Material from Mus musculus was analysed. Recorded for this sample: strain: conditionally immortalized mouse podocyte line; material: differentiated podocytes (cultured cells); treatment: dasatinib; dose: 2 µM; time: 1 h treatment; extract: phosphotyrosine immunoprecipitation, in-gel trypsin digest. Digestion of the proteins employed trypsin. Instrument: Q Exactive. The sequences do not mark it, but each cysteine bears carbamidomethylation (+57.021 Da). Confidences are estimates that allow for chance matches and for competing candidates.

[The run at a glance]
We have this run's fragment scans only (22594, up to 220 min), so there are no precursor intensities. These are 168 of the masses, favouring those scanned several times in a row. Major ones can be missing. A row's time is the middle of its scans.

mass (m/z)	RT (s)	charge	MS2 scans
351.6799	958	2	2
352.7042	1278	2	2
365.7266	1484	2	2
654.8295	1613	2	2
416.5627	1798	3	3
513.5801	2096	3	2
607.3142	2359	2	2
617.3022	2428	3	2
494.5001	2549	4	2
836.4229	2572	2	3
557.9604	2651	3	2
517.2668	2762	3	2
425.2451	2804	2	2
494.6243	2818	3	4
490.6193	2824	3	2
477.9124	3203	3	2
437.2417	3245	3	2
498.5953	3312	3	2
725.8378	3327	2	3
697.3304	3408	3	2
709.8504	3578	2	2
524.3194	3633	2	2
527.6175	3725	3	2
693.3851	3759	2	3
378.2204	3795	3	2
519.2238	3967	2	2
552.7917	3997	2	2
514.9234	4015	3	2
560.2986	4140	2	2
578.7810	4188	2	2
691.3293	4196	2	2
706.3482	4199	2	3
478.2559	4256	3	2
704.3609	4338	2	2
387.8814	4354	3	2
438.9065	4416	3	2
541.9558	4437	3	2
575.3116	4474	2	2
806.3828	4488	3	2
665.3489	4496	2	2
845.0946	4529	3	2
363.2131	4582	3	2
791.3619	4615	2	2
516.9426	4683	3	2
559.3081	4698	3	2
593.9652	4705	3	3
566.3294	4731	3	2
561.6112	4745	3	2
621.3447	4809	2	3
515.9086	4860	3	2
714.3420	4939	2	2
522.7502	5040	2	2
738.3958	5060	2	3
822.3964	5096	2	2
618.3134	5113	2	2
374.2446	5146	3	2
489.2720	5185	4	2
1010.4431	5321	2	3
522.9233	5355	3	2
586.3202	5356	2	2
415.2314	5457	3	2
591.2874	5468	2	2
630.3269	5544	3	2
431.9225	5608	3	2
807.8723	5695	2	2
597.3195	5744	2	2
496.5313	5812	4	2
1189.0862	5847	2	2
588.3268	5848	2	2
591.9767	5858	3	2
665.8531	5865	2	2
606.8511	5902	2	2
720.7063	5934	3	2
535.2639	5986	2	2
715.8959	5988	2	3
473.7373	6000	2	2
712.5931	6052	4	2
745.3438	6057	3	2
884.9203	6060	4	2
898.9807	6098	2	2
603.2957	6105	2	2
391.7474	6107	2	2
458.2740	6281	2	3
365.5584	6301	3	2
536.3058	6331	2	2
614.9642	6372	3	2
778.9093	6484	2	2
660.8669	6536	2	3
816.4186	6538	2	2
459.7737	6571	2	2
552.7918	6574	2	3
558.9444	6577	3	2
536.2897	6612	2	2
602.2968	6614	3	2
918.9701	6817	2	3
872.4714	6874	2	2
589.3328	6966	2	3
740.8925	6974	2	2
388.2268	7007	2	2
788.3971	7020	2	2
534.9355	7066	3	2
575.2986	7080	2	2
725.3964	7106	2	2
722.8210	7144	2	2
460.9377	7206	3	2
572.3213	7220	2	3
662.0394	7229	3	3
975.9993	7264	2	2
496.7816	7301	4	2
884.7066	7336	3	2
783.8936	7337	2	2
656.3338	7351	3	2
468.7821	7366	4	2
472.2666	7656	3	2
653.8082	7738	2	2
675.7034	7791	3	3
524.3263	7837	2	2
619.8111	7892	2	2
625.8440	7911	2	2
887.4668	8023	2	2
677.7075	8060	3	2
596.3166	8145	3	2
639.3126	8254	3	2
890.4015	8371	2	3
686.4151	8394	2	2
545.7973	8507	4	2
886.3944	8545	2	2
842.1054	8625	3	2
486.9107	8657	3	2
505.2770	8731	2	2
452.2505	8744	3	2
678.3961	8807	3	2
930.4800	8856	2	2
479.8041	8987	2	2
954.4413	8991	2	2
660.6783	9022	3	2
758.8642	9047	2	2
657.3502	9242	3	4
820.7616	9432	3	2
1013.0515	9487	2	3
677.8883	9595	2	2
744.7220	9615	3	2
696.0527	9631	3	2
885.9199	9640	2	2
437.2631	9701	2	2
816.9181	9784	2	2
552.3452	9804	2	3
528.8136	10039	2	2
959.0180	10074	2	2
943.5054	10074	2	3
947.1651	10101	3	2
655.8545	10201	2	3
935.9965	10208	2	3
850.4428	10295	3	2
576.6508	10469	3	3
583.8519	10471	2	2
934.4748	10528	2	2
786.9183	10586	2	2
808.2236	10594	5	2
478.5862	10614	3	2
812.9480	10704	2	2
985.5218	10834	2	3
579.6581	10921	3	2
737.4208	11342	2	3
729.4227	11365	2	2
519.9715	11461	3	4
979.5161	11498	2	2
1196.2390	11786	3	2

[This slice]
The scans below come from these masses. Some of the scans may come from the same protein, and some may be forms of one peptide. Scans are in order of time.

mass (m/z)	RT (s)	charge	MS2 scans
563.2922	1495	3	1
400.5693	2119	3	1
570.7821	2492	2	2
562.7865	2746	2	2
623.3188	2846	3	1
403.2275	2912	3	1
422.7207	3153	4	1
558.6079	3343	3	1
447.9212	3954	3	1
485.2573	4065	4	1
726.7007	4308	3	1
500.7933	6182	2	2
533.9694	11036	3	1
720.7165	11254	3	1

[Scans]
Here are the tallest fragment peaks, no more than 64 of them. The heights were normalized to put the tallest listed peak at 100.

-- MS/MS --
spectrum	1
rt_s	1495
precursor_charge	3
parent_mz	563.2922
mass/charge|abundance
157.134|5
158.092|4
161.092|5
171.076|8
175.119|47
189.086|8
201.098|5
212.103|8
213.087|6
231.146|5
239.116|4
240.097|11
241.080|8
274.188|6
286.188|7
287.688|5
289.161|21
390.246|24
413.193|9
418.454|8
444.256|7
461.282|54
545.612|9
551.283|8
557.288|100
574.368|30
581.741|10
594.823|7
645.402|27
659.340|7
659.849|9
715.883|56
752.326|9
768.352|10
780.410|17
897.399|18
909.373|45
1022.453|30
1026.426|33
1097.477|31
Plausible peptides:
#1 QELEREEEALASKR	99%
Protein: Smoothelin (Smtn, Q921U8)
Explained peaks: y_1-NH3 = 158.092, y_1 = 175.119, y_4++ = 231.146, b_2-H2O = 240.097, b_2-NH3 = 241.080, y_2-NH3 = 286.188, y_5++ = 287.688, y_3 = 390.246, y_4-NH3 = 444.256, y_4 = 461.282, precursor-H2O+++ = 557.288, y_5 = 574.368, y_10++ = 594.823, y_6 = 645.402, y_11++ = 659.340, y_12++ = 715.883, b_6-NH3 = 768.352, y_13++ = 780.410, b_7-NH3 = 897.399, b_8-NH3 = 1026.426, b_9-NH3 = 1097.477

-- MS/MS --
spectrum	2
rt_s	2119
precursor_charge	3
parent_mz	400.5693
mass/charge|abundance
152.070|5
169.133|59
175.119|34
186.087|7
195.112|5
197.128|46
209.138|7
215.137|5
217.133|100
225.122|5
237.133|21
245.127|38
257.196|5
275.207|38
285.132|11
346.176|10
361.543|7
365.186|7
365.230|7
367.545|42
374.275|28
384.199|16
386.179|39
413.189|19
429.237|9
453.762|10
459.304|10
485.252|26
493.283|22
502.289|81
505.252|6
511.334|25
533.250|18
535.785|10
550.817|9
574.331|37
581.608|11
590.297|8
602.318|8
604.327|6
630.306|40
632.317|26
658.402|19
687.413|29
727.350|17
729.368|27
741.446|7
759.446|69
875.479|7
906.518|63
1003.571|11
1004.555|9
Plausible peptides:
#1 VPPFTFHVKK	99%
Protein: Caveolae-associated protein 1 (Cavin1, O54724)
Explained peaks: a_2 = 169.133, PP internal = 195.112, b_2 = 197.128, HV-CO internal = 209.138, PF-CO internal = 217.133, HV internal = 237.133, PF internal = 245.127, y_2-H2O = 257.196, y_2 = 275.207, FH internal = 285.132, PFT internal = 346.176, HVK internal = 365.230, y_9+++ = 367.545, y_3 = 374.275, FHV internal = 384.199, TFH internal = 386.179, y_7++ = 453.762, TFHV internal = 485.252, y_8-H2O++ = 493.283, y_8++ = 502.289, y_4 = 511.334, FTFH internal = 533.250, y_9++ = 550.817, PPFTF internal = 590.297, PFTFH internal = 630.306, y_5 = 658.402, PPFTFH internal = 727.350, PFTFHV internal = 729.368, y_6-H2O = 741.446, y_6 = 759.446, y_7 = 906.518, y_8 = 1003.571

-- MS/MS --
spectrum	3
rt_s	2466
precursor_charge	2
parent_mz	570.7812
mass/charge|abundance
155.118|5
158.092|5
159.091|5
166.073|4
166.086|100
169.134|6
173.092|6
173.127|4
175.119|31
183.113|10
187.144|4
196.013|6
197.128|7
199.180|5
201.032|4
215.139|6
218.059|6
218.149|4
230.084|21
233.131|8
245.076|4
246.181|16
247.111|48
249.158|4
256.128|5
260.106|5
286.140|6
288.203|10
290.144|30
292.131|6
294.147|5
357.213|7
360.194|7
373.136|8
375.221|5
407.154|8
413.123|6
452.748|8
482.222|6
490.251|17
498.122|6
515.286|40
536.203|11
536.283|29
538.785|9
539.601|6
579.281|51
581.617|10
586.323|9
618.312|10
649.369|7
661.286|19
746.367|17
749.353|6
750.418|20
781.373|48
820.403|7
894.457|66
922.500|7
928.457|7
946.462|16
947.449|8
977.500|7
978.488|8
Plausible peptides:
#1 VM[Oxidation]IYQDEVK	99%
Protein: Caveolae-associated protein 1 (Cavin1, O54724)
Explained peaks: b_2-CH4SO = 183.113, y_2 = 246.181, b_2 = 247.111, y_3-H2O = 357.213, b_3 = 360.194, QDE internal = 373.136, y_3 = 375.221, YQD internal = 407.154, y_4 = 490.251, precursor-CH4SO++ = 538.785, y_5 = 618.312, y_6 = 781.373, y_7 = 894.457

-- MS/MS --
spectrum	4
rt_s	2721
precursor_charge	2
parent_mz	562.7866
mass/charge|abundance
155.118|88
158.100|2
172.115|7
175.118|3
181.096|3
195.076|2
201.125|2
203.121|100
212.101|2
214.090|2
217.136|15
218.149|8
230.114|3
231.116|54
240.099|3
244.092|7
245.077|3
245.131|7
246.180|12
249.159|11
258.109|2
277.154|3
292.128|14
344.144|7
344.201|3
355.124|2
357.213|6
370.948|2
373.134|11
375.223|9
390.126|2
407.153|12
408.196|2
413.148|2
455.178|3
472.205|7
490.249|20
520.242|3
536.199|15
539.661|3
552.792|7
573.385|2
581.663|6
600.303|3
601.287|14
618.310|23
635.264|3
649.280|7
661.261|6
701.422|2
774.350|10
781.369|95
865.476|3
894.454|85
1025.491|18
Compared with scan 3, this peptide measures about 15.99 Da lighter. Recurring here: scan 3's y_2, y_3, y_4, y_5, y_6 and y_7. Shifted by that mass: that scan's b_2 to 231.116, b_3 to 344.201.
Plausible peptides:
#1 VMIYQDEVK	99%
Protein: Caveolae-associated protein 1 (Cavin1, O54724)
Explained peaks: a_2 = 203.121, MI-CO internal = 217.136, b_2 = 231.116, QD internal = 244.092, DE internal = 245.077, MI internal = 245.131, y_2 = 246.180, IY-CO internal = 249.159, IY internal = 277.154, YQ internal = 292.128, DEV internal = 344.144, b_3 = 344.201, QDE-H2O internal = 355.124, y_3-H2O = 357.213, QDE internal = 373.134, y_3 = 375.223, YQD internal = 407.153, MIY internal = 408.196, QDEV internal = 472.205, y_4 = 490.249, IYQD internal = 520.242, YQDE internal = 536.199, y_5-H2O = 600.303, y_5-NH3 = 601.287, y_5 = 618.310, y_6 = 781.369, y_7 = 894.454, y_8 = 1025.491

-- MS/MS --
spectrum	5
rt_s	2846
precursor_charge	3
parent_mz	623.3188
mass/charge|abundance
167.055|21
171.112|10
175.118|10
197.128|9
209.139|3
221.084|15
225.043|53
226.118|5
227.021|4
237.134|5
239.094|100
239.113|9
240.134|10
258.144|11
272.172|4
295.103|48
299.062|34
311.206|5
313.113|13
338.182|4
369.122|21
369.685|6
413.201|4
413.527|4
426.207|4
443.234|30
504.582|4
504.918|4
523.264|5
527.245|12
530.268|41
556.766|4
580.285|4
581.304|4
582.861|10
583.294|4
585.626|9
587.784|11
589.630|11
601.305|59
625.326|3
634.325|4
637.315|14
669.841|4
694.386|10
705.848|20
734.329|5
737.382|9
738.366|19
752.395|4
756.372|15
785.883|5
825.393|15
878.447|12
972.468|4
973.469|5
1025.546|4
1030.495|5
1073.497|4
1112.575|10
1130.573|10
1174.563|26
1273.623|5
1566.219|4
Plausible peptides:
#1 LGSVTHVTTFSHASPGNR	99%
Protein: Smoothelin (Smtn, Q921U8)
Explained peaks: b_2 = 171.112, y_1 = 175.118, HV-CO internal = 209.139, HV internal = 237.134, TH internal = 239.113, b_3-H2O = 240.134, b_3 = 258.144, VTH internal = 338.182, y_7++ = 369.685, y_8++ = 413.201, y_4-NH3 = 426.207, y_4 = 443.234, y_5 = 530.268, y_6-H2O = 583.294, y_17+++ = 585.626, y_11++ = 587.784, y_6 = 601.305, b_12-H2O++ = 625.326, b_12++ = 634.325, y_12++ = 637.315, b_13++ = 669.841, b_7 = 694.386, y_13++ = 705.848, y_7 = 738.366, y_14++ = 756.372, y_8 = 825.393, y_9 = 972.468, b_10-H2O = 1025.546, y_10 = 1073.497, b_11-H2O = 1112.575, b_11 = 1130.573, y_11 = 1174.563, y_12 = 1273.623

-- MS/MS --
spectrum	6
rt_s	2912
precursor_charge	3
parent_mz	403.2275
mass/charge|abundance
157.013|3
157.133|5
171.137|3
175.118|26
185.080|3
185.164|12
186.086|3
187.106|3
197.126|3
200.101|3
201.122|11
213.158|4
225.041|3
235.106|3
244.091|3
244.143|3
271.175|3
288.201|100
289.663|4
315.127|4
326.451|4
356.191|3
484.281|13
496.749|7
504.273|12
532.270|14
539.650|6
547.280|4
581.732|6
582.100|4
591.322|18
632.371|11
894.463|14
Plausible peptides:
#1 VTLDQSYLLR	90%
Protein: Gamma-secretase-activating protein (Gsap, Q3TCV3)
Explained peaks: y_1 = 175.118, b_2 = 201.122, DQ internal = 244.091, y_2-NH3 = 271.175, y_2 = 288.201, y_8++ = 504.273, y_7 = 894.463

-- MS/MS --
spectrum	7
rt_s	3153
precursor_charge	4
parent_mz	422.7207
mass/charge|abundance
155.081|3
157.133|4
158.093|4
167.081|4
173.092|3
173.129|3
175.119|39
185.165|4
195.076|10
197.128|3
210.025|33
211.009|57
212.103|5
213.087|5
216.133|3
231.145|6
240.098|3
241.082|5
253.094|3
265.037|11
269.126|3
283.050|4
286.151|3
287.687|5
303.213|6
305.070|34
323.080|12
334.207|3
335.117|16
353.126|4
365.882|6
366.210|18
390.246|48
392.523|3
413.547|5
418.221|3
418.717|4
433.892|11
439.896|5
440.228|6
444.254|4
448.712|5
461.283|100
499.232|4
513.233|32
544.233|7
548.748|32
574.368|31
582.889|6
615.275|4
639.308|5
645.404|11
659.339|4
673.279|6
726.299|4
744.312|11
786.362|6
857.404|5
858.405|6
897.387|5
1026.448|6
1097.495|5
Same neutral mass as scan 1, at another charge, but 28 min later. Recurring here: that scan's y_1, y_3, y_4, y_4++, y_5, y_5++, y_6 and y_11++.
Plausible peptides:
#1 QELEREEEALASKR	99%
Protein: Smoothelin (Smtn, Q921U8)
Explained peaks: y_1-NH3 = 158.093, y_1 = 175.119, SK internal = 216.133, y_4++ = 231.145, b_2-H2O = 240.098, b_2-NH3 = 241.082, ER internal = 286.151, y_5++ = 287.687, y_2 = 303.213, y_3 = 390.246, precursor-H2O++++ = 418.221, y_11+++ = 439.896, y_11+++ 13C = 440.228, y_4-NH3 = 444.254, b_7-H2O++ = 448.712, y_4 = 461.283, b_8-H2O++ = 513.233, EREE internal = 544.233, b_9-H2O++ = 548.748, y_5 = 574.368, b_5-NH3 = 639.308, y_6 = 645.404, y_11++ = 659.339, b_7-NH3 = 897.387

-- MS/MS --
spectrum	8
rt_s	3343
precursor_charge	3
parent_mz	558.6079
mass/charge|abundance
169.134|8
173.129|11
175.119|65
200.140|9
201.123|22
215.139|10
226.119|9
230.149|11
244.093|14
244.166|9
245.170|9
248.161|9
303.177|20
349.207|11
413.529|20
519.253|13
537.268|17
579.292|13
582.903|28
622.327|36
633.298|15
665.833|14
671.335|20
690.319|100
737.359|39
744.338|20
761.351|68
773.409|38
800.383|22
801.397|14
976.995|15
Plausible peptides:
#1 AKDLQDELAGNSEQR	99%
Protein: Structural maintenance of chromosomes protein 3 (Smc3, Q9CW03)
Explained peaks: y_1 = 175.119, b_2 = 200.140, QD internal = 244.093, y_2 = 303.177, y_4 = 519.253, y_5 = 633.298, b_6 = 671.335, y_6 = 690.319, y_7-NH3 = 744.338, y_7 = 761.351, b_7 = 800.383

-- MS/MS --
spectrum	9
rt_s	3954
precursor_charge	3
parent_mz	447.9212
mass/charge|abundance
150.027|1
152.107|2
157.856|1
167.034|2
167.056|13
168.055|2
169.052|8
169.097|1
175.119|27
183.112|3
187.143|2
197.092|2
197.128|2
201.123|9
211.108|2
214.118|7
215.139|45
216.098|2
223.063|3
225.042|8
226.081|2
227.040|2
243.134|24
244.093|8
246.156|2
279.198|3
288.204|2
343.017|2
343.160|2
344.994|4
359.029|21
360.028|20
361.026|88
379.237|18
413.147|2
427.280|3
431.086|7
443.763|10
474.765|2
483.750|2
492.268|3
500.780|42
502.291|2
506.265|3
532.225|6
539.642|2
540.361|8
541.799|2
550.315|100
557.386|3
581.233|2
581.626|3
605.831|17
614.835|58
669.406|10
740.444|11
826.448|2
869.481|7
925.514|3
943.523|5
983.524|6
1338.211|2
Plausible peptides:
#1 LEVNEAELLRR	99%
Protein: Caveolae-associated protein 1 (Cavin1, O54724)
Explained peaks: y_1 = 175.119, VN internal = 214.118, a_2 = 215.139, NE-CO internal = 216.098, NE-H2O internal = 226.081, b_2 = 243.134, NE internal = 244.093, y_4++ = 279.198, EVN internal = 343.160, y_6++ = 379.237, y_3-NH3 = 427.280, y_7++ = 443.763, y_8-NH3++ = 492.268, y_8++ = 500.780, y_4-NH3 = 540.361, y_9-NH3++ = 541.799, y_9++ = 550.315, y_4 = 557.386, y_10-H2O++ = 605.831, y_10++ = 614.835, y_5-NH3 = 669.406, y_6-NH3 = 740.444, y_7-NH3 = 869.481, y_8-NH3 = 983.524

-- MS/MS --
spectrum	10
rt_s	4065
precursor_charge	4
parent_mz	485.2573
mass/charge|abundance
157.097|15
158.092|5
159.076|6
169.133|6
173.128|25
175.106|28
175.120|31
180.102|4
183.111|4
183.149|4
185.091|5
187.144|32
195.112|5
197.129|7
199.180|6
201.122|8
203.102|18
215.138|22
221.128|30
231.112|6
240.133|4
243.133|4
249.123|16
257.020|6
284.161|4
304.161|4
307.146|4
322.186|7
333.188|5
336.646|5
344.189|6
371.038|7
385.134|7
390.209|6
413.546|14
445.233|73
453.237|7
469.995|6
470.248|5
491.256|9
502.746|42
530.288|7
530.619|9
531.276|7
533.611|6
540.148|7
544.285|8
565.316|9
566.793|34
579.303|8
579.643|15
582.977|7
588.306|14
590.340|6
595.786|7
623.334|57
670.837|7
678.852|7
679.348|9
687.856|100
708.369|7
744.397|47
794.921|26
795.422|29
Plausible peptides:
#1 TTFTIEIKDGRGQASTGR	99%
Protein: Smoothelin (Smtn, Q921U8)
Explained peaks: y_1-NH3 = 158.092, AS internal = 159.076, a_2 = 175.106, y_1 = 175.120, b_2-H2O = 185.091, TI-CO internal = 187.144, TI-H2O internal = 197.129, b_2 = 203.102, TI internal = 215.138, TF-CO internal = 221.128, TF-H2O internal = 231.112, IE internal = 243.133, TF internal = 249.123, y_3 = 333.188, y_9++ = 445.233, y_5 = 491.256, y_10++ = 502.746, y_15+++ = 530.288, y_15+++ 13C = 530.619, y_11++ = 566.793, y_16+++ = 579.303, y_16+++ 13C = 579.643, y_12++ = 623.334, y_13-H2O++ = 678.852, y_13-NH3++ = 679.348, y_13++ = 687.856, y_14++ = 744.397, y_15++ = 794.921, y_15++ 13C = 795.422

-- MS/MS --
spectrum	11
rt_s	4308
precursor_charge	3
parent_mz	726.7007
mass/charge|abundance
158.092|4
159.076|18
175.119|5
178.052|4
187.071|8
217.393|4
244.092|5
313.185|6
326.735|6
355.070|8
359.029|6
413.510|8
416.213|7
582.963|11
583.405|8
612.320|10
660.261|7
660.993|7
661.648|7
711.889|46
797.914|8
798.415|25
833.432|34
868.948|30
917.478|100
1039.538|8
Plausible peptides:
#1 GEGTPAAGDGLGRPLGPTPSQSR	90%
Protein: Solute carrier family 12 member 2 (Slc12a2, P55012)
Explained peaks: y_1-NH3 = 158.092, a_2 = 159.076, y_1 = 175.119, b_2 = 187.071, b_3 = 244.092, y_14++ = 711.889, y_16++ = 797.914, y_17++ = 833.432, y_18++ = 868.948, y_19++ = 917.478, y_10 = 1039.538

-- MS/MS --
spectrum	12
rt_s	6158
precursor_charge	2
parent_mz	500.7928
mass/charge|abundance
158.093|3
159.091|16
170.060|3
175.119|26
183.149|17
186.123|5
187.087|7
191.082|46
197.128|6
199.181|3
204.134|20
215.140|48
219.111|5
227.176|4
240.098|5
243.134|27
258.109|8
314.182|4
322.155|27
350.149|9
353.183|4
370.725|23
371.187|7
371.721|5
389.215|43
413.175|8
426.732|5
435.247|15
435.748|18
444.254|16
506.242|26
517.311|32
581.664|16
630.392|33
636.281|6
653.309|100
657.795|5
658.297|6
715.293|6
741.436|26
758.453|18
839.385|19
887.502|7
Plausible peptides:
#1 LEQLKDVR	30%
#2 ELQLQTLR	25%
#3 LELQKDVR	15%
Explained peaks for the first candidate: y_1-NH3 = 158.093, y_1 = 175.119, a_2 = 215.140, EQ-H2O internal = 240.098, b_2 = 243.134, EQ internal = 258.109, b_3-H2O = 353.183, y_6-H2O++ = 370.725, y_3 = 389.215, y_7-H2O++ = 435.247, y_7++ = 444.254, y_4 = 517.311, y_5 = 630.392, y_6 = 758.453, y_7 = 887.502

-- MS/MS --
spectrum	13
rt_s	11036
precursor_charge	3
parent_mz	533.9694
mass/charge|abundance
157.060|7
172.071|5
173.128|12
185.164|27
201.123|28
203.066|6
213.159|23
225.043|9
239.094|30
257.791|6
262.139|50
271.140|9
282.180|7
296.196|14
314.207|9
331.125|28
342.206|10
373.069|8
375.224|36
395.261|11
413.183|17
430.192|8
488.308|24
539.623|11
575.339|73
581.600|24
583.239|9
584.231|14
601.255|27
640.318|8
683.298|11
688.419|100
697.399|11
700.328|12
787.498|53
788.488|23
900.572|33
Plausible peptides:
#1 SDQVNGVLVLSLLDK	99%
Protein: Caveolae-associated protein 1 (Cavin1, O54724)
Explained peaks: NG internal = 172.071, LS-CO internal = 173.128, VL-CO internal = 185.164, LS internal = 201.123, b_2 = 203.066, VL internal = 213.159, y_2 = 262.139, VNG internal = 271.140, LSL-H2O internal = 296.196, LSL internal = 314.207, b_3 = 331.125, y_3 = 375.224, b_4 = 430.192, y_4 = 488.308, y_5 = 575.339, b_6-H2O = 583.239, b_6-NH3 = 584.231, b_6 = 601.255, b_7-NH3 = 683.298, y_6 = 688.419, b_7 = 700.328, y_7 = 787.498, y_8 = 900.572

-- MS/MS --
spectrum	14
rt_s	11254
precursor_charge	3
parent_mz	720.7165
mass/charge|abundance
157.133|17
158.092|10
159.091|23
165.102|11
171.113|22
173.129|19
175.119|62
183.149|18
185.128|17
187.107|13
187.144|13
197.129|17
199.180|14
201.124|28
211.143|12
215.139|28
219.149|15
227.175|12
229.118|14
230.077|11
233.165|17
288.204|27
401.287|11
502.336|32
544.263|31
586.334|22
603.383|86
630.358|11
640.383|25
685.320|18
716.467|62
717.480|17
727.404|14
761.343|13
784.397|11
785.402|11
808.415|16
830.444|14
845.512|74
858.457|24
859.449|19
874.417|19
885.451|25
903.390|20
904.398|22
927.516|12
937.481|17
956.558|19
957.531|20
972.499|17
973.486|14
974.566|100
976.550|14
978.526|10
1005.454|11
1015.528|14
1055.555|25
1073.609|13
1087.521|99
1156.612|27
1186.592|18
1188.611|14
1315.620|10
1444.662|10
Plausible peptides:
#1 LAGRLESMNDVEELTTLLR	99%
Protein: Smoothelin (Smtn, Q921U8)
Explained peaks: a_2 = 157.133, y_1-NH3 = 158.092, y_1 = 175.119, b_2 = 185.128, LT-CO internal = 187.144, LT-H2O internal = 197.129, LL-CO internal = 199.180, VE-CO internal = 201.124, LT internal = 215.139, LL internal = 227.175, VE internal = 229.118, ND internal = 230.077, y_2 = 288.204, y_3 = 401.287, y_4 = 502.336, b_10++ = 544.263, y_5 = 603.383, b_6 = 640.383, y_6 = 716.467, b_7 = 727.404, y_7 = 845.512, b_8 = 858.457, y_8-NH3 = 957.531, b_9 = 972.499, y_8 = 974.566, y_18-NH3++ = 1015.528, y_9 = 1073.609, b_10 = 1087.521, b_11 = 1186.592, b_12 = 1315.620, b_13 = 1444.662

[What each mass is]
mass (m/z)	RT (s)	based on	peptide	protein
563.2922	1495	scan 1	QELEREEEALASKR	Smtn
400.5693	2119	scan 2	VPPFTFHVKK	Cavin1
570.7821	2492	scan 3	VM[Oxidation]IYQDEVK	Cavin1
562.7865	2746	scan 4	VMIYQDEVK	Cavin1
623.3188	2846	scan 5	LGSVTHVTTFSHASPGNR	Smtn
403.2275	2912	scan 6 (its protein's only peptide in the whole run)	VTLDQSYLLR	Gsap (rests on one peptide)
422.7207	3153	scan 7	QELEREEEALASKR	Smtn
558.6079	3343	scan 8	AKDLQDELAGNSEQR	Smc3
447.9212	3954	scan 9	LEVNEAELLRR	Cavin1
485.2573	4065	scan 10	TTFTIEIKDGRGQASTGR	Smtn
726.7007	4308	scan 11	GEGTPAAGDGLGRPLGPTPSQSR	Slc12a2
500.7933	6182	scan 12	LEQLKDVR (only a guess)	-
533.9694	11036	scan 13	SDQVNGVLVLSLLDK	Cavin1
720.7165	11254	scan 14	LAGRLESMNDVEELTTLLR	Smtn

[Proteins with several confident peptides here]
- Scans 1, 5, 7, 10 and 14: 4 peptides of Smoothelin (Smtn, Q921U8). These scans cover residues 40-53, 82-100, 457-474 and 519-536 of its 923 residues.
- Scans 2, 3, 4, 9 and 13: 4 peptides of Caveolae-associated protein 1 (Cavin1, O54724). These scans cover residues 48-62, 140-150, 155-163 and 320-329 of its 392 residues.